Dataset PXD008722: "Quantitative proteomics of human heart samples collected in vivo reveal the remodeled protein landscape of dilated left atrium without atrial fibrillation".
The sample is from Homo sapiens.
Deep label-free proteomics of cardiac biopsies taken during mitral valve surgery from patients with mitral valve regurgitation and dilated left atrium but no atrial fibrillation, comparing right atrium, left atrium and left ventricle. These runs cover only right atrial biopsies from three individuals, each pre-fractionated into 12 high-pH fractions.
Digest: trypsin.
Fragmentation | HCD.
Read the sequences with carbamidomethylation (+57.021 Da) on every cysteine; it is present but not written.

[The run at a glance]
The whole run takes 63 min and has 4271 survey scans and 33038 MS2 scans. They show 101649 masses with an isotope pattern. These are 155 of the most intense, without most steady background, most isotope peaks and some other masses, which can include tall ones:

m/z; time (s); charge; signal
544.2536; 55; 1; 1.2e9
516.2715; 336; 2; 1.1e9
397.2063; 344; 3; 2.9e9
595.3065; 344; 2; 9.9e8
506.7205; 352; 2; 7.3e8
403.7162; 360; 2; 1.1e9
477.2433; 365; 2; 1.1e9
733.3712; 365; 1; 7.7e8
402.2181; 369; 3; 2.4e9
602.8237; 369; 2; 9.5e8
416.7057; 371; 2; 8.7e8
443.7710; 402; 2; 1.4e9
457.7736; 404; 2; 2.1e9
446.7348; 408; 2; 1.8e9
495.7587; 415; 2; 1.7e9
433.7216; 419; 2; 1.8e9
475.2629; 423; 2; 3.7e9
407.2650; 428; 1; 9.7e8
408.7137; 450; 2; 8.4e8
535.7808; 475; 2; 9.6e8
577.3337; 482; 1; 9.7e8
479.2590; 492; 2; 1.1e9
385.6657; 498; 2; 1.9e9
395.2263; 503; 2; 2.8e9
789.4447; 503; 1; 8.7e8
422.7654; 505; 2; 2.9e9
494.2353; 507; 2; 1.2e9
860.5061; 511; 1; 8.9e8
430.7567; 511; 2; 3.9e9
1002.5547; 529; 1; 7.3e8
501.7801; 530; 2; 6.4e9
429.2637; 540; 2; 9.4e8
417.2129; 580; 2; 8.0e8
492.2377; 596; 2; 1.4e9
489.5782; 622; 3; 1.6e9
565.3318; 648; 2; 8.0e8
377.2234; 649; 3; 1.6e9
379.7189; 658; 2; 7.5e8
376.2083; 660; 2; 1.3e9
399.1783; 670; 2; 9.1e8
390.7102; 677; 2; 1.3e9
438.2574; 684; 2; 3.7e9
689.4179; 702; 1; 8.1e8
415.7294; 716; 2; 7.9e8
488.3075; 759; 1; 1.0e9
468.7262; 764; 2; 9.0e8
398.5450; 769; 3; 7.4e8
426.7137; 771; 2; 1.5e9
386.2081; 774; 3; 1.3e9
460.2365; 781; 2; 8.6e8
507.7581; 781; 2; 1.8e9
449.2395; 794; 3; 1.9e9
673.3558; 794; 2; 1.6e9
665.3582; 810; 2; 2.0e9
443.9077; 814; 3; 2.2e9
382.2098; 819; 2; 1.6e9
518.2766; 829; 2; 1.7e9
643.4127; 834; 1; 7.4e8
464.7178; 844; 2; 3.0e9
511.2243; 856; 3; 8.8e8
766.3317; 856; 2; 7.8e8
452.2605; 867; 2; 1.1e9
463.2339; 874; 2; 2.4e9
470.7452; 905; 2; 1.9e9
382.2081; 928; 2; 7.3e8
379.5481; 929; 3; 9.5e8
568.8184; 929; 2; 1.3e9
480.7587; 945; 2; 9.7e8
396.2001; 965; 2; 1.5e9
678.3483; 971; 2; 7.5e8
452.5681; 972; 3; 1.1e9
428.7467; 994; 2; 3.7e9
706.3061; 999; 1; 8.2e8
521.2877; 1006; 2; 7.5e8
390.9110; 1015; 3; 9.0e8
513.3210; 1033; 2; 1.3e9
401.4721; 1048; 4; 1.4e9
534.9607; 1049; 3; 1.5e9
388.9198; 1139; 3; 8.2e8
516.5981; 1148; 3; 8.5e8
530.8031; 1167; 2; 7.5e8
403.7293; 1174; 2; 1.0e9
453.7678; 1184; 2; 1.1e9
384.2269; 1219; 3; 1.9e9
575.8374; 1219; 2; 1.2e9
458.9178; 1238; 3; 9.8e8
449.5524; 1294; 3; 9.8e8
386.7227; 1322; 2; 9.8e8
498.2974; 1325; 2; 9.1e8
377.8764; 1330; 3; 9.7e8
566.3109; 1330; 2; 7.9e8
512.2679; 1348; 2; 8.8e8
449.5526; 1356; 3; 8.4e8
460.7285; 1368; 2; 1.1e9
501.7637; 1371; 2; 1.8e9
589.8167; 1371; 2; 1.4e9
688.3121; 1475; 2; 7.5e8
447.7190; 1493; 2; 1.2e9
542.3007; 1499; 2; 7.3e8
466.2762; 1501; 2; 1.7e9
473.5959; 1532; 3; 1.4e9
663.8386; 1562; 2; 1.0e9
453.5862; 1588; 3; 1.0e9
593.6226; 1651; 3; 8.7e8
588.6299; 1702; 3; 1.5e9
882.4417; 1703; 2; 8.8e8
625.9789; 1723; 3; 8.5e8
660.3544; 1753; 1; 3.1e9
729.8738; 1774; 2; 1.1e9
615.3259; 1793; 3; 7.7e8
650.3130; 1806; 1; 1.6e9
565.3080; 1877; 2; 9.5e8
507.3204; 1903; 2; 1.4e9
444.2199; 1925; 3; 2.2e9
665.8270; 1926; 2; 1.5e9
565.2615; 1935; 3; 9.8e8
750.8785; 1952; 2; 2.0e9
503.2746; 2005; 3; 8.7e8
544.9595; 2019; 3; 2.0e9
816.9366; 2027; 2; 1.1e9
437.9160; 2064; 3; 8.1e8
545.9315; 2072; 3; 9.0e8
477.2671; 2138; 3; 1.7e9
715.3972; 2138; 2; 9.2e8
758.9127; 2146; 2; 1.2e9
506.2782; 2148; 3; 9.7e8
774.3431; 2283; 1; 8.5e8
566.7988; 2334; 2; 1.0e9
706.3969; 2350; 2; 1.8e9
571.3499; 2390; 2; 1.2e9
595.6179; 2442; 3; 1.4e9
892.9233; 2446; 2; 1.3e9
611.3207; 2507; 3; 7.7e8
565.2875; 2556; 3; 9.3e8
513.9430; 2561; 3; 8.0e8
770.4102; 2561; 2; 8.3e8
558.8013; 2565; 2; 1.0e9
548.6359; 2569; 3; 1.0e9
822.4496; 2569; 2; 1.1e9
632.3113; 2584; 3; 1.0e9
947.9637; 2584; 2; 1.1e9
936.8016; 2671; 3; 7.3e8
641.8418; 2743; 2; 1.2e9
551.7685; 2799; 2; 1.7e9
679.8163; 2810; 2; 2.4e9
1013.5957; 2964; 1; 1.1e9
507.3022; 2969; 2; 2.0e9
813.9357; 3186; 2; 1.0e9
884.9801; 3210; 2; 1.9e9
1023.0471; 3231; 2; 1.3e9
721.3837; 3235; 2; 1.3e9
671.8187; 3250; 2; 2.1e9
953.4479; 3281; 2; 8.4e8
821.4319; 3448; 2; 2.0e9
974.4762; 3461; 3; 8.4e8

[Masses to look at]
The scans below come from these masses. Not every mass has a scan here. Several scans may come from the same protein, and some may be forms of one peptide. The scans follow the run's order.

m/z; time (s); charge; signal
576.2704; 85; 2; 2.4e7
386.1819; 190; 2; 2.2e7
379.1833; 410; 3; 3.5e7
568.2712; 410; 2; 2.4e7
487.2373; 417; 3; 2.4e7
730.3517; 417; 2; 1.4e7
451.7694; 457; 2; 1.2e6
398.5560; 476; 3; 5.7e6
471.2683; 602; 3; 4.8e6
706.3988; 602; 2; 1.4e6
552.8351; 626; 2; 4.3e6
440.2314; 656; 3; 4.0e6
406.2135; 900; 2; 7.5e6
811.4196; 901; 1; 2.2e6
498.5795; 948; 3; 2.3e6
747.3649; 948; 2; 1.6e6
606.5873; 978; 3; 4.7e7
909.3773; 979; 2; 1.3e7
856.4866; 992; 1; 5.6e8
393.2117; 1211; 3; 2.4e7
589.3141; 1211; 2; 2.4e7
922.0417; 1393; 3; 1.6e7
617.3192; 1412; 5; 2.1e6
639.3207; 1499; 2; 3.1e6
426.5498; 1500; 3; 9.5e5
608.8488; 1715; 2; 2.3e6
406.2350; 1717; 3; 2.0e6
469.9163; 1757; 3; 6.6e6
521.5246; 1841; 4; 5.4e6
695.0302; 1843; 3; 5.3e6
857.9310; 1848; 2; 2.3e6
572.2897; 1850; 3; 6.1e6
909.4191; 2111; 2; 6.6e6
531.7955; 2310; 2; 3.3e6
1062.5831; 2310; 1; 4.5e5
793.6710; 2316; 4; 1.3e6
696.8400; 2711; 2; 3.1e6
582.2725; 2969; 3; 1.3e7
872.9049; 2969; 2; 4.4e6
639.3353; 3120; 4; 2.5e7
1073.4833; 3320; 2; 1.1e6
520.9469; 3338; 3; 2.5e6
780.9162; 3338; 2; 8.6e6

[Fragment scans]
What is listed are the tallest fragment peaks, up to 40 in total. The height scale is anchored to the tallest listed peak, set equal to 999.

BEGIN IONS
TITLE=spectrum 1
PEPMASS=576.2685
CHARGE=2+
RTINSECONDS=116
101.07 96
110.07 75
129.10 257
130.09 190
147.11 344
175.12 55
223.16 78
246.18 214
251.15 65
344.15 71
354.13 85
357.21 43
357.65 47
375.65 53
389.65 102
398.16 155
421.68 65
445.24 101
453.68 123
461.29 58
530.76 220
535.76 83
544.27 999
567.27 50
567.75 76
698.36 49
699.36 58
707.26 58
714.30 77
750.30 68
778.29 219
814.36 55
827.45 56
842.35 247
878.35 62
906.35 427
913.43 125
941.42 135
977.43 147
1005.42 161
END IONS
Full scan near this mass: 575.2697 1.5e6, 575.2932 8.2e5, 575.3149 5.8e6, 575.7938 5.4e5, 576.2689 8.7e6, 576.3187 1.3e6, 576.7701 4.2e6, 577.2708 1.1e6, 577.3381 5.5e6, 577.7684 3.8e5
Best hit: M[+15.9949]DRQCAQVK (confidence 0.99)
Peak annotations: 544.27 prec-64^2, 906.35 b7, 147.11 y1, 129.10 y1-18, 842.35 b7-64, 778.29 b6, 246.18 y2, 130.09 y1-17, 1005.42 b8, 977.43 a8, 941.42 b8-64, 453.68 b7^2, 389.65 b6^2, 445.24 y7^2, 101.07 Imm-Q, 354.13 b5^2, 714.30 b6-64, 567.75 prec-17^2, 750.30 a6, 878.35 a7, 707.26 b5, 357.21 y3-17

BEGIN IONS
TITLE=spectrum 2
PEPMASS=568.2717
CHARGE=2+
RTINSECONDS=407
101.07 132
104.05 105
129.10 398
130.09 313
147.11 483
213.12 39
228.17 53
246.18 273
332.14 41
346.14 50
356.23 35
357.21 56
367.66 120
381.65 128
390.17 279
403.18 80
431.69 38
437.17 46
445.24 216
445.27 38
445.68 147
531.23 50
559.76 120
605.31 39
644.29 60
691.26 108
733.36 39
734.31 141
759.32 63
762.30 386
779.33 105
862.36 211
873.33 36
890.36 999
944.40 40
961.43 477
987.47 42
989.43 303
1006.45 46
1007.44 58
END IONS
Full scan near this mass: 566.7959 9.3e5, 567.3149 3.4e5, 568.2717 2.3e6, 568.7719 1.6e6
Relative to scan 1, the neutral mass is about 15.99 Da lighter. The peaks in common include scan 1's y1, y2 and y7^2. Moved by the same mass, divided by the ion's charge: that scan's b5 to 691.26, b5^2 to 346.14, b6 to 762.30, b6^2 to 381.65, b7 to 890.36.
Best hit: MDRQCAQVK (confidence 0.99)
Peak annotations: 890.36 b7, 147.11 y1, 961.43 a8, 129.10 y1-18, 762.30 b6, 130.09 y1-17, 989.43 b8, 246.18 y2, 445.24 y7^2, 862.36 a7, 445.68 b7^2, 734.31 a6, 101.07 Imm-Q, 381.65 b6^2, 559.76 prec-17^2, 691.26 b5, 104.05 Imm-M, 403.18 b3, 357.21 y3-17, 228.17 y2-18, 531.23 b4, 346.14 b5^2, 437.17 b7-17^2, 987.47 y8-17, 733.36 y6, 605.31 y5, 445.27 y4, 873.33 b7-17, 356.23 y3-18

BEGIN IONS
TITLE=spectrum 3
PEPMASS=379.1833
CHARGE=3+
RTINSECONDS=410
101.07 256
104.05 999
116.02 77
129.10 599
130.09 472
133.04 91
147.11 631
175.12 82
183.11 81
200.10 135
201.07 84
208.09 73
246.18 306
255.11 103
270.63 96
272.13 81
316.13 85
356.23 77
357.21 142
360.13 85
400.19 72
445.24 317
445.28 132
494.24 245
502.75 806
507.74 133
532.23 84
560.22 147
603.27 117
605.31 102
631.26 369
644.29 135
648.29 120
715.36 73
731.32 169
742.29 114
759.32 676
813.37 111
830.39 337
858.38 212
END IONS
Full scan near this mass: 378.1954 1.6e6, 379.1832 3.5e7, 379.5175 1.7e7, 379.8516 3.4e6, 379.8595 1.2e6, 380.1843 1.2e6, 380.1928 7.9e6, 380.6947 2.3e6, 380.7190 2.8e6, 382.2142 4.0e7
Same neutral mass as scan 2, at another charge and at about the same time. Recurring here: scan 2's y1, y2, y4, y5 and y7^2.
Best hit: MDRQCAQVK (confidence 0.99)
Peak annotations: 104.05 Imm-M, 502.75 y8^2, 147.11 y1, 129.10 y1-18, 130.09 y1-17, 445.24 y7^2, 246.18 y2, 101.07 Imm-Q, 494.24 y8-17^2, 560.22 internal DRQC, 357.21 y3-17, 200.10 internal AQ, 445.28 y4, 605.31 y5, 133.04 Imm-C(cam), 360.13 internal QCA, 272.13 internal DR, 356.23 y3-18, 400.19 internal DRQ

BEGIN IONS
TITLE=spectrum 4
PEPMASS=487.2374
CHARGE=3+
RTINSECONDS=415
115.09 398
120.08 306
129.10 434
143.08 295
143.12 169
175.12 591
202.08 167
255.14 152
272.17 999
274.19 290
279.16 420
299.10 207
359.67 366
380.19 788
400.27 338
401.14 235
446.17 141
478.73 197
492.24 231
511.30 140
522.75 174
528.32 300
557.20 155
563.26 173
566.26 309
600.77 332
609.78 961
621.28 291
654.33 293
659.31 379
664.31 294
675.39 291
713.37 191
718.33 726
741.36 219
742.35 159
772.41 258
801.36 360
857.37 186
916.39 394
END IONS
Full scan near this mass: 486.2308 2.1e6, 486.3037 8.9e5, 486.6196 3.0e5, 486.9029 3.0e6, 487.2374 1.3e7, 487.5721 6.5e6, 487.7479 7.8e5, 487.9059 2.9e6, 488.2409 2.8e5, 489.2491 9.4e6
Best hit: AAVSSKDHTCEVR (confidence 0.99)
Peak annotations: 609.78 y10^2, 175.12 y1, 115.09 a2, 916.39 y7, 659.31 y11^2, 801.36 y6, 600.77 y10-18^2, 566.26 y9^2, 143.08 b2, 664.31 y5, 274.19 y2, 522.75 y8^2, 563.26 y4

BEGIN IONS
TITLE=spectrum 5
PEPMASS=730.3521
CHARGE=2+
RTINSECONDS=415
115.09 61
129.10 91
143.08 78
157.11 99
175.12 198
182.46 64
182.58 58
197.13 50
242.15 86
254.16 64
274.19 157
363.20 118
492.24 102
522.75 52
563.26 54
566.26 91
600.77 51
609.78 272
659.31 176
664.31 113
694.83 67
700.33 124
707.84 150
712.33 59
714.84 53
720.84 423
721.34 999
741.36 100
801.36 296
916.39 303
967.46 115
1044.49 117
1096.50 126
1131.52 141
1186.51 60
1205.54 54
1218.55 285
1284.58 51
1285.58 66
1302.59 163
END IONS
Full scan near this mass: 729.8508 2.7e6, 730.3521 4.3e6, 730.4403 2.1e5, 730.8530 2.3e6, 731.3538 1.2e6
Same neutral mass as scan 4, at another charge and at about the same time. The peaks in common include that scan's y4, y5, y6, y7, y8^2, y9^2, y10^2 and y11^2.
Best hit: AAVSSKDHTCEVR (confidence 0.99)
Peak annotations: 721.34 prec-18^2, 916.39 y7, 801.36 y6, 1218.55 y10, 609.78 y10^2, 175.12 y1, 659.31 y11^2, 274.19 y2, 1131.52 y9, 1044.49 y8, 664.31 y5, 157.11 y1-18, 566.26 y9^2, 242.15 b3, 143.08 b2, 694.83 y12^2, 1285.58 b12, 115.09 a2, 1186.51 b11, 563.26 y4, 522.75 y8^2, 600.77 y10-18^2

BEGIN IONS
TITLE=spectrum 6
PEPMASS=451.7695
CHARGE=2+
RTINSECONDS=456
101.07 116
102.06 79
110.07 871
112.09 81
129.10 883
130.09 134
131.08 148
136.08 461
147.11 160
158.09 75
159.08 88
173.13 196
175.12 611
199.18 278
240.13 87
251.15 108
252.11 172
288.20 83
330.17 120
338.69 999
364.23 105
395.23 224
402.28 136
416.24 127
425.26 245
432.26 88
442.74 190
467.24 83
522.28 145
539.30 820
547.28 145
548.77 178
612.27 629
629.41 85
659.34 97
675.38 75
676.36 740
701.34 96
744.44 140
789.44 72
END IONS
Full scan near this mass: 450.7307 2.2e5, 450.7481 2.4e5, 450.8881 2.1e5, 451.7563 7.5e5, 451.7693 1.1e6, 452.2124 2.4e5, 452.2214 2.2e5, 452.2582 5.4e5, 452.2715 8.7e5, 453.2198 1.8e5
Best hit: LLHNHLR (confidence 0.99)
Peak annotations: 338.69 y5^2, 110.07 Imm-H, 539.30 y4, 676.36 y5, 175.12 y1, 199.18 a2, 425.26 y3, 395.23 y6^2, 252.11 internal HN, 522.28 y4-17, 330.17 y5-17^2, 251.15 internal LH, 364.23 b3, 659.34 y5-17, 288.20 y2, 112.09 Imm-R-17, 158.09 y1-17, 789.44 y6

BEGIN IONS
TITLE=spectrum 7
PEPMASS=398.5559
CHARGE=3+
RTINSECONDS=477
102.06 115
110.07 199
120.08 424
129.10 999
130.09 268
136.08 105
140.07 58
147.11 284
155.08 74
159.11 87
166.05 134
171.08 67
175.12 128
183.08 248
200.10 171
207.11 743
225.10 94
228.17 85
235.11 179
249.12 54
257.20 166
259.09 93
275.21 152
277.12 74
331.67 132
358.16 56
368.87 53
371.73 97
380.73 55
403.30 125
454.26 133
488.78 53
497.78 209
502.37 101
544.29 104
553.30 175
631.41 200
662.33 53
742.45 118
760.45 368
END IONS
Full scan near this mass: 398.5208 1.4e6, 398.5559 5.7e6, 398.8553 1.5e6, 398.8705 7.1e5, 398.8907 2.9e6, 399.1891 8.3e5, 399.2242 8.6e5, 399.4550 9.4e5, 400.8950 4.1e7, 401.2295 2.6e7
Best hit: AQSFEEVKKK (confidence 0.99)
Peak annotations: 129.10 y1-18, 207.11 internal SF-28, 120.08 Imm-F, 760.45 y6, 147.11 y1, 130.09 y1-17, 183.08 b2-17, 497.78 y8^2, 631.41 y5, 235.11 internal SF, 553.30 y9-17^2, 200.10 b2, 257.20 y2-18, 275.21 y2, 454.26 y7^2, 403.30 y3, 742.45 y6-18, 102.06 Imm-E, 502.37 y4, 371.73 y6-18^2, 259.09 internal EE, 228.17 internal VK, 277.12 internal FE, 358.16 internal EEV, 380.73 y6^2, 249.12 internal FE-28, 488.78 y8-18^2

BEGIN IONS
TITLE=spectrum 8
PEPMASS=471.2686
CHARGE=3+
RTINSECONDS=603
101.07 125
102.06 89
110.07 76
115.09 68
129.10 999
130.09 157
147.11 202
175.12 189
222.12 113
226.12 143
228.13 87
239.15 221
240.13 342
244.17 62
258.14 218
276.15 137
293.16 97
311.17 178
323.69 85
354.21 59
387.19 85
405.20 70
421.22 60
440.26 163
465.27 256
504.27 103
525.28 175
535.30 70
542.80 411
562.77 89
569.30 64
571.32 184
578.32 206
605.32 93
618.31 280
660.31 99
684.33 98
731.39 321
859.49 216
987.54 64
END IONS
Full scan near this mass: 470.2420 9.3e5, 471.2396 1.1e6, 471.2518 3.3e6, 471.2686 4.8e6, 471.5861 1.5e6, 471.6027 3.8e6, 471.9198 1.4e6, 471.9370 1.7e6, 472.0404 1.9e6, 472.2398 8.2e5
Best hit: QKAPQKLNVEEK (confidence 0.99)
Peak annotations: 129.10 y1-18, 542.80 y9^2, 240.13 b2-17, 731.39 y6, 618.31 y5, 465.27 prec-18^3, 239.15 b2-18, 258.14 y2-18, 859.49 y7, 578.32 y10^2, 147.11 y1, 311.17 b3-17, 130.09 y1-17, 226.12 internal PQ, 276.15 y2, 101.07 a1, 504.27 y4, 102.06 Imm-E, 228.13 internal LN, 387.19 y3-18, 405.20 y3, 535.30 b5-18, 987.54 y8, 354.21 internal PQK

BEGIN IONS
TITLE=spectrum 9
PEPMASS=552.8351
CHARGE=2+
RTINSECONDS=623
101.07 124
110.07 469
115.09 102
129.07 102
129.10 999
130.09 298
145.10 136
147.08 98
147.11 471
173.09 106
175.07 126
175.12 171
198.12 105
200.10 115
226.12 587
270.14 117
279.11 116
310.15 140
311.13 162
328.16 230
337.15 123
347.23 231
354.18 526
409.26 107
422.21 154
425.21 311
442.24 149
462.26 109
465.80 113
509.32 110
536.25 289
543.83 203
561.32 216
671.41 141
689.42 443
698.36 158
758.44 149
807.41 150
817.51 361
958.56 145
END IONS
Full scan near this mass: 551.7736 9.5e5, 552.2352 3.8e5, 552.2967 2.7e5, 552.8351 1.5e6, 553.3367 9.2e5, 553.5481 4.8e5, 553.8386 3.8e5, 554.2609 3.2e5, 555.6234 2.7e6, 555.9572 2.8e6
Best hit: SSLKKVDSLK (confidence 0.99)
Peak annotations: 129.10 y1-18, 147.11 y1, 689.42 y6, 817.51 y7, 130.09 y1-17, 347.23 y3, 561.32 y5, 543.83 prec-18^2, 758.44 b7, 958.56 b9, 671.41 y6-18, 175.07 b2, 270.14 b3-18, 465.80 y8^2, 509.32 y9^2, 462.26 y4, 409.26 y7^2, 147.08 a2

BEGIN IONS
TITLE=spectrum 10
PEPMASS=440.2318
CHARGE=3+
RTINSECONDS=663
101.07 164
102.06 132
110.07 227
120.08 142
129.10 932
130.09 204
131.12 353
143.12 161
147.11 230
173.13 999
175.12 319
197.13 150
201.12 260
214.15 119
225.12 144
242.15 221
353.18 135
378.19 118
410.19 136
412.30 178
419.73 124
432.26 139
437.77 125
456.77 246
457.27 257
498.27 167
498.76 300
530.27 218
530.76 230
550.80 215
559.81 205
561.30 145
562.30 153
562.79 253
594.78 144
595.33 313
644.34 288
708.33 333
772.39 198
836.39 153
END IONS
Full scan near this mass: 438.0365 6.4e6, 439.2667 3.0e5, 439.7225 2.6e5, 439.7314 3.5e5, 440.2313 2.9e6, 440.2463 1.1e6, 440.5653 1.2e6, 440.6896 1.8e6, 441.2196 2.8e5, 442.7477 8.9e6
Best hit: LQQLQM[+15.9949]EKER (confidence 0.99)
Peak annotations: 708.33 y5, 175.12 y1, 644.34 y5-64, 530.76 y8-17^2, 242.15 b2, 530.27 y8-18^2, 772.39 y6-64, 498.27 internal QQLQ, 101.07 Imm-Q, 836.39 y6, 561.30 y4, 225.12 b2-17, 594.78 y9-17^2, 432.26 y3, 410.19 y6-17^2, 353.18 b3-17, 102.06 Imm-E, 214.15 a2

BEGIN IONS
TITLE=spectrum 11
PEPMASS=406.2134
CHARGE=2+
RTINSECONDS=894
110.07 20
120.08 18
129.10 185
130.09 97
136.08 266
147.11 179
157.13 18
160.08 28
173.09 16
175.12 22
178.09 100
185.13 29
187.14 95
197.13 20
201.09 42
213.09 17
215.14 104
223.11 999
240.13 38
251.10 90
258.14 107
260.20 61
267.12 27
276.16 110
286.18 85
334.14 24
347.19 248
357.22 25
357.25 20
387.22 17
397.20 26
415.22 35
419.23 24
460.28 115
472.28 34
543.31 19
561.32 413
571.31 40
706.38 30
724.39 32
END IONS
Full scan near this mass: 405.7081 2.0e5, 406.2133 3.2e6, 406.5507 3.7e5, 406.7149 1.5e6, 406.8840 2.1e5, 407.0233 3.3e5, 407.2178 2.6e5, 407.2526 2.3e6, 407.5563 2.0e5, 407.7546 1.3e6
Best hit: SYTLAEK (confidence 0.99)
Peak annotations: 223.11 a2, 561.32 y5, 136.08 Imm-Y, 347.19 y3, 129.10 y1-18, 147.11 y1, 460.28 y4, 276.16 y2, 258.14 y2-18, 215.14 internal TL, 130.09 y1-17, 187.14 internal TL-28, 251.10 b2, 286.18 internal TLA, 201.09 internal AE, 415.22 internal TLAE, 724.39 y6, 706.38 y6-18, 185.13 internal LA, 397.20 prec-18^2, 334.14 b3-18, 197.13 internal TL-18, 543.31 y5-18, 157.13 internal LA-28, 173.09 internal AE-28

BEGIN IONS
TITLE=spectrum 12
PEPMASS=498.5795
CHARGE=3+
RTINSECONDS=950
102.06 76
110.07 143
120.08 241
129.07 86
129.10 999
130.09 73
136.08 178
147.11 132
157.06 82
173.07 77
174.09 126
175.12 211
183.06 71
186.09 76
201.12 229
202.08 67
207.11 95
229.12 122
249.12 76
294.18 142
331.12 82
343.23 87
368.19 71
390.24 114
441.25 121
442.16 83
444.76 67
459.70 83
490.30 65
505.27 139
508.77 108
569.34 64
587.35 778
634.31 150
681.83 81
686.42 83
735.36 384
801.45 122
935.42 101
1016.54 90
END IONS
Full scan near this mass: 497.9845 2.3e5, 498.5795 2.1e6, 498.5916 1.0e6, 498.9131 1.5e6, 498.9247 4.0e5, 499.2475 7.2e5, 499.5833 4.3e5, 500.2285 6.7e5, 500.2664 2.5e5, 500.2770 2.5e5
Best hit: NSFESQDVPTNKK (confidence 0.99)
Peak annotations: 129.10 y1-18, 587.35 y5, 120.08 Imm-F, 294.18 y5^2, 147.11 y1, 174.09 a2, 801.45 y7, 441.25 internal PTNK, 508.77 y9^2, 1016.54 y9, 686.42 y6, 331.12 internal SQD, 681.83 y12-17^2, 102.06 Imm-E, 130.09 y1-17, 202.08 b2, 490.30 y4, 569.34 y5-18

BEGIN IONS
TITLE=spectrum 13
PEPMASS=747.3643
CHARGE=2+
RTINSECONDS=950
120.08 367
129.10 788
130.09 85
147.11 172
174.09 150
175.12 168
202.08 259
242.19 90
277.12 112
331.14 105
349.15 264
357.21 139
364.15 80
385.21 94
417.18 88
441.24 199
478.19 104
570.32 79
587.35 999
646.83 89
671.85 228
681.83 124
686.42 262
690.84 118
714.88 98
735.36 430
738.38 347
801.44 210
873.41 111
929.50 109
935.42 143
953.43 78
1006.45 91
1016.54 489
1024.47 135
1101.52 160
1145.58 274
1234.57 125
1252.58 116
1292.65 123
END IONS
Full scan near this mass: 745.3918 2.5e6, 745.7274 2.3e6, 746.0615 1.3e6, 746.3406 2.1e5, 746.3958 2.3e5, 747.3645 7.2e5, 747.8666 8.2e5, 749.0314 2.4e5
Same neutral mass as scan 12, at another charge and at about the same time. The peaks in common include that scan's b2, y1, y5, y6, y7 and y9.
Best hit: NSFESQDVPTNKK (confidence 0.99)
Peak annotations: 587.35 y5, 129.10 y1-18, 1016.54 y9, 120.08 Imm-F, 1145.58 y10, 349.15 b3, 686.42 y6, 202.08 b2, 801.44 y7, 441.24 internal PTNK, 147.11 y1, 174.09 a2, 681.83 y12-17^2, 1292.65 y11, 277.12 internal FE, 929.50 y8, 331.14 b3-18, 478.19 b4, 646.83 y11^2, 130.09 y1-17, 364.15 internal SFE, 570.32 y5-17

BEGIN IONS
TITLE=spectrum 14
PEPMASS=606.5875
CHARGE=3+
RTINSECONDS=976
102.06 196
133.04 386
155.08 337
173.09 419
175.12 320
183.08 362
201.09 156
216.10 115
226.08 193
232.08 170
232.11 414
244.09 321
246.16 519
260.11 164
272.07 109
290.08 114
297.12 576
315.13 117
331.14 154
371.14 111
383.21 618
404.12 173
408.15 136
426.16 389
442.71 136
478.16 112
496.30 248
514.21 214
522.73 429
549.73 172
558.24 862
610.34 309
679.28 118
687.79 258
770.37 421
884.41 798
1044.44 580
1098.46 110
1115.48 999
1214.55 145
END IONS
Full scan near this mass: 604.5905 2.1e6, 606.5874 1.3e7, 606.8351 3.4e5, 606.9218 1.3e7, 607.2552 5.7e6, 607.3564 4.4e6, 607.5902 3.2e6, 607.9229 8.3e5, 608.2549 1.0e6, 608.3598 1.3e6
Best hit: EANECVACNCNLHAR (confidence 0.99)
Peak annotations: 1115.48 y9, 558.24 y9^2, 884.41 y7, 383.21 y3, 1044.44 y8, 297.12 b3-18, 246.16 y2, 522.73 y8^2, 770.37 y6, 173.09 a2, 232.11 internal CV-28, 426.16 b4-18, 133.04 Imm-C(cam), 183.08 b2-18, 244.09 internal NE, 175.12 y1, 610.34 y5, 687.79 y11^2, 496.30 y4, 514.21 y8-17^2, 102.06 a1, 226.08 internal NE-18, 404.12 internal NEC, 549.73 y9-17^2, 232.08 internal AC, 260.11 internal CV, 201.09 b2, 331.14 internal CVA, 1214.55 y10, 442.71 y7^2, 679.28 y11-17^2, 315.13 b3, 216.10 internal NE-28, 290.08 internal EC, 1098.46 y9-17, 272.07 internal EC-18

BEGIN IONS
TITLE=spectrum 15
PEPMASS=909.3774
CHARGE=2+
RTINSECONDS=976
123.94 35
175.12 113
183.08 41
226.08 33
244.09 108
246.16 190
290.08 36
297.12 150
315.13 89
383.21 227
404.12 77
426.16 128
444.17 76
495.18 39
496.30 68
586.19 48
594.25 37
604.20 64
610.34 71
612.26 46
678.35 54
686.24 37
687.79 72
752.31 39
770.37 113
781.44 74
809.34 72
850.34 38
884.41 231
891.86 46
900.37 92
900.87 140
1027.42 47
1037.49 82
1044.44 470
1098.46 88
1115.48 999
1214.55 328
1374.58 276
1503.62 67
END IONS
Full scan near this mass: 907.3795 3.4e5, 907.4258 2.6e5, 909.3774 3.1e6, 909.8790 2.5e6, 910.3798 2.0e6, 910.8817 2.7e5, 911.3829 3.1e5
Same neutral mass as scan 14, at another charge and at about the same time. The peaks in common include that scan's y4, y5, y6, y7, y8, y9, y10 and y11^2.
Best hit: EANECVACNCNLHAR (confidence 0.99)
Peak annotations: 1115.48 y9, 1044.44 y8, 1214.55 y10, 1374.58 y11, 884.41 y7, 383.21 y3, 246.16 y2, 297.12 b3-18, 900.87 prec-17^2, 426.16 b4-18, 175.12 y1, 770.37 y6, 244.09 internal NE, 900.37 prec-18^2, 315.13 b3, 1098.46 y9-17, 404.12 internal NEC, 444.17 b4, 687.79 y11^2, 809.34 y13^2, 610.34 y5, 496.30 y4, 1503.62 y12, 604.20 b5, 586.19 b5-18, 1027.42 y8-17, 183.08 b2-18, 752.31 y12^2, 686.24 b6-17, 290.08 internal EC, 226.08 internal NE-18

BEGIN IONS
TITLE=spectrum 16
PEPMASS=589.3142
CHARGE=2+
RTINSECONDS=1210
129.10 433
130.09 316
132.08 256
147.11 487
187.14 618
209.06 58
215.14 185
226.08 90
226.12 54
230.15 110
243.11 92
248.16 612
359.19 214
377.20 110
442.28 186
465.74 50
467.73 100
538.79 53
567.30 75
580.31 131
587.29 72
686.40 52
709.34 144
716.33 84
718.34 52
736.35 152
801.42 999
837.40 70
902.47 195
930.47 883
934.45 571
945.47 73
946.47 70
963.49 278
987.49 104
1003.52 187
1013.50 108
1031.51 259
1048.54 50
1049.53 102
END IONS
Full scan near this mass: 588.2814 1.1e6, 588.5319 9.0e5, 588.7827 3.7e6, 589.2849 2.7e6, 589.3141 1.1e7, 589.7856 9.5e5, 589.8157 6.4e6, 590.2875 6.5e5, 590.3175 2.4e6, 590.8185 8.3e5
Best hit: TLARPFDETK (confidence 0.99)
Peak annotations: 801.42 b7, 930.47 b8, 187.14 a2, 248.16 y2, 147.11 y1, 129.10 y1-18, 130.09 y1-17, 963.49 y8, 1031.51 b9, 359.19 y3-18, 902.47 a8, 1003.52 a9, 442.28 b4, 215.14 b2, 736.35 y6, 580.31 prec-18^2, 230.15 y2-18, 377.20 y3, 1013.50 b9-18, 945.47 y8-18, 946.47 y8-17, 538.79 y9^2, 718.34 y6-18, 686.40 b6, 465.74 b8^2

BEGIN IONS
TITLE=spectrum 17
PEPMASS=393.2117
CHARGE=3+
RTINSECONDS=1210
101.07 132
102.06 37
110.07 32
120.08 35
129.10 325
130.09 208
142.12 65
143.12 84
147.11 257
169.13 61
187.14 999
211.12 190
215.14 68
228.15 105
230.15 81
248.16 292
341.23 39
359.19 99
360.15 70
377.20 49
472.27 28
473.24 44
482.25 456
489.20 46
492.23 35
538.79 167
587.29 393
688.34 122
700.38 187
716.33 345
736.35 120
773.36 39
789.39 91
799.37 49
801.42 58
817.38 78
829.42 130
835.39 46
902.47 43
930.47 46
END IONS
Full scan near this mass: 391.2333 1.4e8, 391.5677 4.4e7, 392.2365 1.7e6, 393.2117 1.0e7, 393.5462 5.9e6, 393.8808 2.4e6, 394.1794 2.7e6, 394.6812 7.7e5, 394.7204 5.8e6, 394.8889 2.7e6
The same neutral mass as scan 16, at another charge and at about the same time. Recurring here: scan 16's b2, b7, b8, y1, y2, y3, y6 and y9^2.
Best hit: TLARPFDETK (confidence 0.99)
Peak annotations: 187.14 a2, 482.25 y8^2, 129.10 y1-18, 248.16 y2, 147.11 y1, 130.09 y1-17, 538.79 y9^2, 736.35 y6, 228.15 internal AR, 359.19 y3-18, 230.15 y2-18, 360.15 internal PFD, 215.14 b2, 801.42 b7, 377.20 y3, 489.20 internal PFDE, 930.47 b8, 473.24 y8-18^2, 902.47 a8, 341.23 internal LAR, 102.06 Imm-E, 492.23 y4, 120.08 Imm-F, 472.27 internal ARPF

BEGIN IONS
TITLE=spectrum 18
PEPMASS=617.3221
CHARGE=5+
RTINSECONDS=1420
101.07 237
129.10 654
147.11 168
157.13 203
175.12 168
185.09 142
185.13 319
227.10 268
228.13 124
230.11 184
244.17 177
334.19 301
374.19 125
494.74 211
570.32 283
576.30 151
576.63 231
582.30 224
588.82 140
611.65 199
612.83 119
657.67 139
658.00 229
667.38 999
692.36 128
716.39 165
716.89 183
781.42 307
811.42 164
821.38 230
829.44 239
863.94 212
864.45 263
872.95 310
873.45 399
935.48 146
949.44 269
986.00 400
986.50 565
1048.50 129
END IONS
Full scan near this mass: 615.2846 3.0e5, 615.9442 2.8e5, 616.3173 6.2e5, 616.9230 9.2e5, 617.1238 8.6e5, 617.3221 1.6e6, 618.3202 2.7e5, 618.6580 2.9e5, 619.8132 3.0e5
Best hit: KPISSIHAREPQSPESPEVTQNPPTQPK as its M+3 isotope (confidence 0.80); alternatively KPISSIHAREPQSPESPEVTQ[+0.9840]NPPTQPK as its M+2 isotope (confidence 0.05)
Peak annotations for the first candidate: 667.38 y6, 129.10 y1-18, 986.50 b18^2 13C, 986.00 b18^2, 873.45 b16^2 13C, 872.95 b16^2, 781.42 y7, 334.19 y6^2, 570.32 y5, 227.10 internal EP, 864.45 b16-17^2, 829.44 b15^2, 101.07 Imm-Q, 658.00 b18^3 13C, 582.30 b16^3, 863.94 b16-18^2, 230.11 internal TQ, 716.89 b13^2 13C, 244.17 y2, 147.11 y1, 716.39 b13^2, 185.09 internal SP, 657.67 b18^3, 228.13 y4-18^2

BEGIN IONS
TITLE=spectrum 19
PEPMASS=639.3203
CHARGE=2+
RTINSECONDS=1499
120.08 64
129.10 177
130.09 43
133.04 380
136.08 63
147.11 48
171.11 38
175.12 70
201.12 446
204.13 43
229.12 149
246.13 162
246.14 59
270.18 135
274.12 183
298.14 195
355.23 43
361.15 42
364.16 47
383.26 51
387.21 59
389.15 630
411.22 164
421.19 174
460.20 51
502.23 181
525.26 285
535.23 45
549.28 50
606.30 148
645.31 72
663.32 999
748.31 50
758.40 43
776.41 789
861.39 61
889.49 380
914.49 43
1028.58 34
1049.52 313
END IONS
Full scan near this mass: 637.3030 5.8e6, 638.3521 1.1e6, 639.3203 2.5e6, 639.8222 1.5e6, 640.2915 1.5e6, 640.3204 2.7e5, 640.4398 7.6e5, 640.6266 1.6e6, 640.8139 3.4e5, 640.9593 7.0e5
Best hit: DICLIGGKGCGK (confidence 0.99)
Peak annotations: 663.32 y7, 776.41 y8, 389.15 b3, 201.12 a2, 889.49 y9, 133.04 Imm-C(cam), 1049.52 y10, 525.26 y10^2, 274.12 internal IC, 502.23 b4, 129.10 y1-18, 421.19 y4, 246.13 internal IC-28, 229.12 b2, 606.30 y6, 387.21 internal ICL, 549.28 y5, 147.11 y1, 364.16 y3, 204.13 y2, 130.09 y1-17, 361.15 a3, 171.11 internal IG

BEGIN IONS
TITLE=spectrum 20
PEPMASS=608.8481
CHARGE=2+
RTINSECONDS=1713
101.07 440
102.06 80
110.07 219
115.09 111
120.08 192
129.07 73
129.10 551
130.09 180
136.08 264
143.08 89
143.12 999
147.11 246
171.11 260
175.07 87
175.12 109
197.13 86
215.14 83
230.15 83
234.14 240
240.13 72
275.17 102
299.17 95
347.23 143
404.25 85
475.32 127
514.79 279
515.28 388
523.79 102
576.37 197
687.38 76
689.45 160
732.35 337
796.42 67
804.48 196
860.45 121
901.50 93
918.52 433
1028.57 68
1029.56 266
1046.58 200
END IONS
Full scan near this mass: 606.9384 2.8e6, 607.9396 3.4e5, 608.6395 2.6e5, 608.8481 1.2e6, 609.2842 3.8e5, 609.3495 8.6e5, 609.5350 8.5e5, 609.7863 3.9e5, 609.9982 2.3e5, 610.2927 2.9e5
Best hit: GIQNDLTKLSK (confidence 0.99)
Peak annotations: 143.12 a2, 129.10 y1-18, 101.07 Imm-Q, 918.52 y8, 515.28 y9-17^2, 514.79 y9-18^2, 1029.56 y9-17, 171.11 b2, 147.11 y1, 234.14 y2, 1046.58 y9, 576.37 y5, 804.48 y7, 130.09 y1-17, 689.45 y6, 347.23 y3, 475.32 y4, 523.79 y9^2, 299.17 b3, 901.50 y8-17, 197.13 internal LT-18, 230.15 internal TK, 215.14 internal LT, 1028.57 y9-18

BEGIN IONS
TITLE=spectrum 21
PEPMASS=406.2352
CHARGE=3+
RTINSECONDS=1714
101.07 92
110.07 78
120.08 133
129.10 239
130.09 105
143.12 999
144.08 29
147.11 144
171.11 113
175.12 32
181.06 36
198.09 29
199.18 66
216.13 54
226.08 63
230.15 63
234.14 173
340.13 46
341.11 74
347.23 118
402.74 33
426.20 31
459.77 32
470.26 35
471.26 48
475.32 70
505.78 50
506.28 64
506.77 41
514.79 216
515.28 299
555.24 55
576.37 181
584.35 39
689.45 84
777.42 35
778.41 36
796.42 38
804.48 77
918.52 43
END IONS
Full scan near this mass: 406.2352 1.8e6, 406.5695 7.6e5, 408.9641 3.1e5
Same neutral mass as scan 20, in a different charge state and at about the same time. Recurring here: scan 20's y1, y2, y3, y4, y5, y6, y7 and y8.
Best hit: GIQNDLTKLSK (confidence 0.99)
Peak annotations: 143.12 a2, 515.28 y9-17^2, 129.10 y1-18, 514.79 y9-18^2, 576.37 y5, 234.14 y2, 147.11 y1, 347.23 y3, 171.11 b2, 130.09 y1-17, 101.07 Imm-Q, 689.45 y6, 804.48 y7, 475.32 y4, 230.15 internal TK, 216.13 y2-18, 918.52 y8, 402.74 y7^2, 459.77 y8^2

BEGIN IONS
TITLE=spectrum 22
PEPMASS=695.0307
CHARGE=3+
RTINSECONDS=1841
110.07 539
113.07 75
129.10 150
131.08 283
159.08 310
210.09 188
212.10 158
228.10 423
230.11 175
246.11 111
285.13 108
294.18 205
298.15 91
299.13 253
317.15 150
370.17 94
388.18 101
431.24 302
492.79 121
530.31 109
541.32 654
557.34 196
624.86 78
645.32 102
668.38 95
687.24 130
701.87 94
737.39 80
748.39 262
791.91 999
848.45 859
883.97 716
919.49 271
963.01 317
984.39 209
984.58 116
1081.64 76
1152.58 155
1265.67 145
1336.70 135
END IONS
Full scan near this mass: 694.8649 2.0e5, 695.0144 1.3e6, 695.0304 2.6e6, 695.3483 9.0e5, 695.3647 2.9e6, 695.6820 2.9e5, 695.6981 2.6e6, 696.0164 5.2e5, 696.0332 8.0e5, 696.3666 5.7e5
Best hit: ASSAALSCSPRPTPAVVHFK (confidence 0.99)
Peak annotations: 791.91 y14^2, 848.45 y15^2, 883.97 y16^2, 110.07 Imm-H, 228.10 b3-18, 963.01 y18^2, 159.08 b2, 431.24 y3, 131.08 a2, 919.49 y17^2, 748.39 y13^2, 299.13 b4-18, 294.18 y2, 230.11 internal SAA, 212.10 internal SAA-18, 317.15 b4, 129.10 y1-18, 246.11 b3, 530.31 y4, 285.13 internal HF, 388.18 b5, 668.38 y12^2, 370.17 b5-18, 624.86 y11^2

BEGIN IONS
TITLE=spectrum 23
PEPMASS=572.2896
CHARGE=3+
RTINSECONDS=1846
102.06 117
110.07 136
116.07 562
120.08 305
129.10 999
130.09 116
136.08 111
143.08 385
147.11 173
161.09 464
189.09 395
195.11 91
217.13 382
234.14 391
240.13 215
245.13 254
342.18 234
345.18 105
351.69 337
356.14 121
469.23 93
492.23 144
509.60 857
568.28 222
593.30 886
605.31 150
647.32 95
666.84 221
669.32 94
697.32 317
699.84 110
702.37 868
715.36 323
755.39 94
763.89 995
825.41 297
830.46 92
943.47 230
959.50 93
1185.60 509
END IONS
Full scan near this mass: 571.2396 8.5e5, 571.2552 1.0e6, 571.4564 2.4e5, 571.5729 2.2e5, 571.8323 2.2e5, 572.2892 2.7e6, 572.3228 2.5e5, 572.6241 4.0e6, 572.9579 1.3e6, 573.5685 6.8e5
Best hit: STPPFPEEKPLEESK (confidence 0.99)
Peak annotations: 129.10 y1-18, 763.89 y13^2, 593.30 y10^2, 702.37 y6, 509.60 y13^3, 1185.60 y10, 161.09 a2, 189.09 b2, 234.14 y2, 217.13 internal PF-28, 351.69 y6^2, 715.36 y12^2, 697.32 internal PPFPEE, 120.08 Imm-F, 245.13 internal PF, 342.18 internal PPF, 568.28 internal PPFPE, 666.84 y11^2, 147.11 y1, 605.31 y5, 492.23 y4, 356.14 internal PEE, 102.06 Imm-E, 130.09 y1-17, 345.18 y3-18, 959.50 y8, 469.23 internal PLEE, 830.46 y7, 195.11 internal PP

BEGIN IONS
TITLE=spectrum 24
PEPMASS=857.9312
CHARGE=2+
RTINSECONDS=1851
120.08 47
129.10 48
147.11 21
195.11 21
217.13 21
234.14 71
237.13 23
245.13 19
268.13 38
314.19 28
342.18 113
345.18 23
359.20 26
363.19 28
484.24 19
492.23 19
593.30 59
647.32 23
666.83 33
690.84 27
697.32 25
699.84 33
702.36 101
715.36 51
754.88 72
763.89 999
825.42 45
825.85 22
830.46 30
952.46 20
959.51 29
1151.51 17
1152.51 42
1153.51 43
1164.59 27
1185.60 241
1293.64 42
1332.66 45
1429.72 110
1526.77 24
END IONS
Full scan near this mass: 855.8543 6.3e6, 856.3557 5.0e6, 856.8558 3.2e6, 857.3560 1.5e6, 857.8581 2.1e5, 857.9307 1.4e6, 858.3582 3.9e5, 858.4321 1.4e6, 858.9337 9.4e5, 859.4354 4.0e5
Same neutral mass as scan 23, in a different charge state and at about the same time. The peaks in common include that scan's y6, y7, y8, y10, y10^2, y11^2, y12^2 and y13^2.
Best hit: STPPFPEEKPLEESK (confidence 0.99)
Peak annotations: 763.89 y13^2, 1185.60 y10, 342.18 internal PPF, 1429.72 y12, 702.36 y6, 754.88 y13-18^2, 234.14 y2, 593.30 y10^2, 715.36 y12^2, 129.10 y1-18, 120.08 Imm-F, 1332.66 y11, 268.13 b3-18, 666.83 y11^2, 830.46 y7, 959.51 y8, 363.19 y3, 697.32 internal PPFPEE, 1526.77 y13, 345.18 y3-18, 195.11 internal PP, 217.13 internal PF-28, 147.11 y1, 245.13 internal PF, 492.23 y4, 484.24 internal PEEK

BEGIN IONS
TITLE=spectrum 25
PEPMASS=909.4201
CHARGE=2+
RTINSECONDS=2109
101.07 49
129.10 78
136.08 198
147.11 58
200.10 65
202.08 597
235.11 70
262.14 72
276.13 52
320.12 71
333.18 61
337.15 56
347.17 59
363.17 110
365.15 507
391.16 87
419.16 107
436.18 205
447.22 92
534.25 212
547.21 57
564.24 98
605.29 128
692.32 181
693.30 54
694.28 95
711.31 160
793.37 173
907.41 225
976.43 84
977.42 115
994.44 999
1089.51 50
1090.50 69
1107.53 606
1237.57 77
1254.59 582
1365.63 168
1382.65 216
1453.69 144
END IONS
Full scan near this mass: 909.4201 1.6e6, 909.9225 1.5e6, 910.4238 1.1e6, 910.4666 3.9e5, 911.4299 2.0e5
Best hit: SNYAQFISNTSASNADK (confidence 0.99)
Peak annotations: 994.44 y10, 1107.53 y11, 202.08 b2, 1254.59 y12, 365.15 b3, 907.41 y9, 1382.65 y13, 534.25 y5, 436.18 b4, 136.08 Imm-Y, 692.32 y7, 793.37 y8, 1365.63 y13-17, 711.31 b6, 1453.69 y14, 605.29 y6, 977.42 y10-17, 363.17 internal YAQ, 419.16 b4-17, 564.24 b5, 694.28 b6-17, 447.22 y4, 976.43 y10-18, 129.10 y1-18, 1237.57 y12-17, 262.14 y2, 235.11 internal YA, 1090.50 y11-17, 200.10 internal AQ, 333.18 y3, 347.17 internal AQF, 147.11 y1, 547.21 b5-17, 337.15 a3, 693.30 b6-18, 276.13 internal QF, 1089.51 y11-18, 101.07 Imm-Q

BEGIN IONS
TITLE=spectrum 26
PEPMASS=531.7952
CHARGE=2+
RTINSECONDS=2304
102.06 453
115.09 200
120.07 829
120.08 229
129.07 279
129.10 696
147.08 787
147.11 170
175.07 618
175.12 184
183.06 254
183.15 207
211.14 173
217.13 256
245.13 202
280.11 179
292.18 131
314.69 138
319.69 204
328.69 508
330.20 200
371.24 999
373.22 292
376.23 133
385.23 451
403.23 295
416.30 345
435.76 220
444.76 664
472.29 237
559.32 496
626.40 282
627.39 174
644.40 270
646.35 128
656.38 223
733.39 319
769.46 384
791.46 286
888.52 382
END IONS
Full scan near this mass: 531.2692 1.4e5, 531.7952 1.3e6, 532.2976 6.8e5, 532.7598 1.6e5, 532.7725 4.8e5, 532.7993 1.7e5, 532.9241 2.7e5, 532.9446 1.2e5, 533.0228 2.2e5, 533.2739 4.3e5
Best hit: SSPFKVSPLT (confidence 0.99)
Peak annotations: 120.07 y1, 147.08 a2, 444.76 y8^2, 175.07 b2, 559.32 internal PFKVS, 102.06 y1-18, 888.52 y8, 733.39 b7, 373.22 internal PFK, 791.46 y7, 644.40 y6, 217.13 internal PF-28, 472.29 internal PFKV, 120.08 Imm-F, 656.38 internal PFKVSP, 435.76 y8-18^2, 183.15 internal PL-28, 245.13 internal PF, 330.20 y3, 211.14 internal PL, 646.35 b6

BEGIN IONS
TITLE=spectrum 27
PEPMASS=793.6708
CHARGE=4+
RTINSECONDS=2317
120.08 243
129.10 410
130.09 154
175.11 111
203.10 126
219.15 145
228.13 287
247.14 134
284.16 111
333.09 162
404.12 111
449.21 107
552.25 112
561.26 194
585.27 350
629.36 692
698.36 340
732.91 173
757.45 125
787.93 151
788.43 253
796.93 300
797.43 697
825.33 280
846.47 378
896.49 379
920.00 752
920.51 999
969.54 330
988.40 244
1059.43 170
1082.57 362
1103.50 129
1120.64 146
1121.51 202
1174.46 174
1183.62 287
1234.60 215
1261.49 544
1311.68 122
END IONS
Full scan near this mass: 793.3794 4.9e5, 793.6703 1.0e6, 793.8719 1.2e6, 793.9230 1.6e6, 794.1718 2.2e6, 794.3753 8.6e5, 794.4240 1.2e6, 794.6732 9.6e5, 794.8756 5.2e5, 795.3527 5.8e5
Best hit: TTVM[+15.9949]VKNEDSLVFVQTDKSIYKPGQTVK (confidence 0.90)
Peak annotations: 920.51 y16^2 13C, 920.00 y16^2, 629.36 y6, 129.10 y1-18, 846.47 y15^2, 969.54 y17^2, 796.93 y14^2, 228.13 internal VQ, 788.43 y14-17^2, 120.08 Imm-F, 1234.60 b11, 1121.51 b10, 561.26 b10^2, 732.91 y13^2, 130.09 y1-17, 787.93 y14-18^2, 1120.64 y10, 219.15 internal VF-28, 247.14 internal VF, 1103.50 b10-18, 203.10 b2, 757.45 y7, 1311.68 b23-18^2, 552.25 b10-18^2, 175.11 a2, 284.16 b3-18, 449.21 b4

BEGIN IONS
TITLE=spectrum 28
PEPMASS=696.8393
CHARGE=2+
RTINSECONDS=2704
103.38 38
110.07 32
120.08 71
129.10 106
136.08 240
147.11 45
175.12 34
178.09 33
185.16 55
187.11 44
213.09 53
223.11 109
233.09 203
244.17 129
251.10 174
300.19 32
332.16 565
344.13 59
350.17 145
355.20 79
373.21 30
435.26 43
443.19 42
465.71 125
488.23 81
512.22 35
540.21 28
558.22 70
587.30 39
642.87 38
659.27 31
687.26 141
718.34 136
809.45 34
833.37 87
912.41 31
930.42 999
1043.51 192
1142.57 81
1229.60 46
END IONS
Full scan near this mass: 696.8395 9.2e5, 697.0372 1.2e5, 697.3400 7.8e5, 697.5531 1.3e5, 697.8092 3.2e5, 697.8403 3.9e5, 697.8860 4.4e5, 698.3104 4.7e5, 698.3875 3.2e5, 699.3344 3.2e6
Best hit: YSVLPDMVDEPK (confidence 0.99)
Peak annotations: 930.42 y8, 332.16 b3-18, 136.08 Imm-Y, 233.09 b2-18, 1043.51 y9, 251.10 b2, 350.17 b3, 687.26 internal PDMVDE, 718.34 y6, 244.17 y2, 465.71 y8^2, 223.11 a2, 129.10 y1-18, 833.37 y7, 488.23 y4, 1142.57 y10, 355.20 y3-18, 558.22 internal PDMVD, 344.13 internal PDM, 213.09 internal PD, 1229.60 y11, 147.11 y1, 187.11 internal SV, 443.19 internal PDMV, 587.30 y5, 300.19 internal SVL, 912.41 y8-18, 373.21 y3

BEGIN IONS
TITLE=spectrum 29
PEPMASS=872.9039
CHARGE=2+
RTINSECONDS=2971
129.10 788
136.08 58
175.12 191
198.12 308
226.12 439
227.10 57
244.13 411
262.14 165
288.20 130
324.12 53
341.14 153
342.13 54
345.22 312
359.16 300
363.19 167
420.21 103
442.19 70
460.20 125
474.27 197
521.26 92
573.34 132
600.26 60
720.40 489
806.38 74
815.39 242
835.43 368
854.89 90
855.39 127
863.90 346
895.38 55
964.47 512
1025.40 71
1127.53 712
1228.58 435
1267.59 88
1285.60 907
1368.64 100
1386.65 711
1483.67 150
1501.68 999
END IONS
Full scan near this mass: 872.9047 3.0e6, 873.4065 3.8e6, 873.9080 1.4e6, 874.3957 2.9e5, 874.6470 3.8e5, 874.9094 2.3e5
Best hit: N[+0.9840]KDTGTYEDFVEGLR (confidence 0.95)
Peak annotations: 1501.68 y13, 1285.60 y11, 1127.53 y9, 1386.65 y12, 964.47 y8, 720.40 y6, 226.12 b2-18, 1228.58 y10, 244.13 b2, 835.43 y7, 863.90 prec-18^2, 345.22 y3, 359.16 b3, 815.39 y14^2, 474.27 y4, 175.12 y1, 341.14 b3-18, 1483.67 y13-18, 573.34 y5, 288.20 y2, 460.20 b4, 1368.64 y12-18, 1267.59 y11-18, 806.38 y14-18^2, 1025.40 b9, 442.19 b4-18, 600.26 b6-18, 136.08 Imm-Y, 227.10 b2-17, 342.13 b3-17

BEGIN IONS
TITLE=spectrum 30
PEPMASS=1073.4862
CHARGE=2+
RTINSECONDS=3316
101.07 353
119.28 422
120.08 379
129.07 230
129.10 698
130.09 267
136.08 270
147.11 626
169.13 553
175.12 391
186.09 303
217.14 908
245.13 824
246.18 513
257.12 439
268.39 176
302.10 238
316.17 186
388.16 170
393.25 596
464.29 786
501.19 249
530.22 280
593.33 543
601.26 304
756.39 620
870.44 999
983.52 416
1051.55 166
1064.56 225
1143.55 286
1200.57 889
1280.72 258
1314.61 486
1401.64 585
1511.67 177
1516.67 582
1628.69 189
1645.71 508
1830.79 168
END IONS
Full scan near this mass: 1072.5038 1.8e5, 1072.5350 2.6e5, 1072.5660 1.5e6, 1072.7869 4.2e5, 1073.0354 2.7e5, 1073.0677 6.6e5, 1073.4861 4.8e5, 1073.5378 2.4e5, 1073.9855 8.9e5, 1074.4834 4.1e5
Best hit: LMAGQEDSNGCINYEAFVK (confidence 0.99)
Peak annotations: 870.44 y7, 217.14 a2, 1200.57 y10, 245.13 b2, 464.29 y4, 129.10 y1-18, 147.11 y1, 756.39 y6, 393.25 y3, 1401.64 y12, 1516.67 y13, 593.33 y5, 246.18 y2, 1645.71 y14, 1314.61 y11, 257.12 internal AGQ, 983.52 y8, 120.08 Imm-F, 101.07 Imm-Q, 186.09 internal GQ, 1143.55 y9, 136.08 Imm-Y, 130.09 y1-17, 129.07 internal AG, 1628.69 y14-17, 316.17 b3, 388.16 internal CIN, 1830.79 y16

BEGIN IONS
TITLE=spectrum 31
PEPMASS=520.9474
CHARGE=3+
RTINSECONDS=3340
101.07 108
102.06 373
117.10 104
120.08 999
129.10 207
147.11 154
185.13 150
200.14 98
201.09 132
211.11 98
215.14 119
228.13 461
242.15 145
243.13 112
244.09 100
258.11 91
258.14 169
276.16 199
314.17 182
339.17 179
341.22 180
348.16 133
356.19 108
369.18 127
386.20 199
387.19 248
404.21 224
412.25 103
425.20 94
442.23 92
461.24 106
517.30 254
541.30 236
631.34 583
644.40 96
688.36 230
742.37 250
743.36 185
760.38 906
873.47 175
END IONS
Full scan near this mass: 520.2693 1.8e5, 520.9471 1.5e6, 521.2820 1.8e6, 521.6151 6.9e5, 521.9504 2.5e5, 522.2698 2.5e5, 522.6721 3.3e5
Best hit: VQLAEFLENLQEK (confidence 0.99)
Peak annotations: 120.08 Imm-F, 760.38 y6, 631.34 y5, 228.13 b2, 102.06 Imm-E, 517.30 y4, 742.37 y6-18, 387.19 y3-17, 541.30 b5, 688.36 b6, 404.21 y3, 129.10 y1-18, 276.16 y2, 386.20 y3-18, 743.36 y6-17, 314.17 internal LAE, 341.22 b3, 873.47 y7, 258.14 y2-18, 147.11 y1, 185.13 internal LA, 242.15 internal QL, 348.16 internal AEF, 201.09 internal AE, 215.14 internal LE-28, 243.13 internal LE, 356.19 internal NLQ, 101.07 Imm-Q, 461.24 internal LAEF, 412.25 b4, 244.09 internal EN, 200.14 a2, 211.11 b2-17, 442.23 internal QLAE, 258.11 internal QE

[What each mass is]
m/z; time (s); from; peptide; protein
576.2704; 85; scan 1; M[+15.9949]DRQCAQVK; CAVIN2
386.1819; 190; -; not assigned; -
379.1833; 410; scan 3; MDRQCAQVK; CAVIN2
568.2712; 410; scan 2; MDRQCAQVK; CAVIN2
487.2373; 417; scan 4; AAVSSKDHTCEVR; CMYA5
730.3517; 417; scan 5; AAVSSKDHTCEVR; CMYA5
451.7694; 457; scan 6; LLHNHLR; CLASP2
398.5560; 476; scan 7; AQSFEEVKKK; CMYA5
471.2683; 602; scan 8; QKAPQKLNVEEK; CMYA5
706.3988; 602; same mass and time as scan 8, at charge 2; QKAPQKLNVEEK; CMYA5
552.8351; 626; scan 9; SSLKKVDSLK; CAVIN2
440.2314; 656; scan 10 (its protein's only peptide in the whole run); LQQLQM[+15.9949]EKER; YAP1 (rests on one peptide)
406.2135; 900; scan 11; SYTLAEK; CMYA5
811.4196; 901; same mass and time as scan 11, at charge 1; SYTLAEK; CMYA5
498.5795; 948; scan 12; NSFESQDVPTNKK; CMYA5
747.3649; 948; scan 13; NSFESQDVPTNKK; CMYA5
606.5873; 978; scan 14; EANECVACNCNLHAR; NTN1
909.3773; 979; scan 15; EANECVACNCNLHAR; NTN1
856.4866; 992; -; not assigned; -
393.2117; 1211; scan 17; TLARPFDETK; CMYA5
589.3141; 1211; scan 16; TLARPFDETK; CMYA5
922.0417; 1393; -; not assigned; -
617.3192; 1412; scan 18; KPISSIHAREPQSPESPEVTQNPPTQPK as its M+3 isotope (uncertain); CMYA5
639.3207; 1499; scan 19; DICLIGGKGCGK; VWA8
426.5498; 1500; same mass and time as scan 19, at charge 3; DICLIGGKGCGK; VWA8
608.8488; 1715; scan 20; GIQNDLTKLSK; CAVIN2
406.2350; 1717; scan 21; GIQNDLTKLSK; CAVIN2
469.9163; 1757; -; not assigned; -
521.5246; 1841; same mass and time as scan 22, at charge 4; ASSAALSCSPRPTPAVVHFK; TNS2
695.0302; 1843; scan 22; ASSAALSCSPRPTPAVVHFK; TNS2
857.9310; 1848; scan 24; STPPFPEEKPLEESK; CMYA5
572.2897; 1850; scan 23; STPPFPEEKPLEESK; CMYA5
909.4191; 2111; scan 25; SNYAQFISNTSASNADK; CMYA5
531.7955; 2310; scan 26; SSPFKVSPLT; CAVIN2
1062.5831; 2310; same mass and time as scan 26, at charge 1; SSPFKVSPLT; CAVIN2
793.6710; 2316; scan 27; TTVM[+15.9949]VKNEDSLVFVQTDKSIYKPGQTVK; A2M
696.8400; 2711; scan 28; YSVLPDMVDEPK; CMYA5
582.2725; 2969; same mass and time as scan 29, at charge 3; N[+0.9840]KDTGTYEDFVEGLR; MYL3
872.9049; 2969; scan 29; N[+0.9840]KDTGTYEDFVEGLR; MYL3
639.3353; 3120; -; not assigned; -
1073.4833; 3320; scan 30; LMAGQEDSNGCINYEAFVK; MYL3 (or a close relative)
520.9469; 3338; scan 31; VQLAEFLENLQEK; CMYA5
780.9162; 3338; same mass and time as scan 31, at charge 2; VQLAEFLENLQEK; CMYA5

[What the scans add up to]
- Scans 1, 2, 3, 9, 20, 21 and 26: 4 peptides of Caveolae-associated protein 2 (CAVIN2, O95810). These scans cover residues 92-102, 132-140, 234-243 and 287-296 of its 425 residues.
- Scans 4, 5, 7, 8, 11, 12, 13, 16, 17, 18, 23, 24, 25, 28 and 31: 11 peptides of Cardiomyopathy-associated protein 5 (CMYA5, Q8N3K9). These scans cover residues 154-166, 1240-1251, 1931-1943, 2092-2106, 2133-2160, 2464-2470, 2794-2803, 2890-2906, 3070-3081, 3547-3559 and 3607-3616 of its 4069 residues.
- Scans 29 and 30: 2 peptides of Myosin light chain 3 (MYL3, P08590). These scans cover residues 124-138 and 172-190 of its 195 residues. 1 of the peptides could also come from a close relative.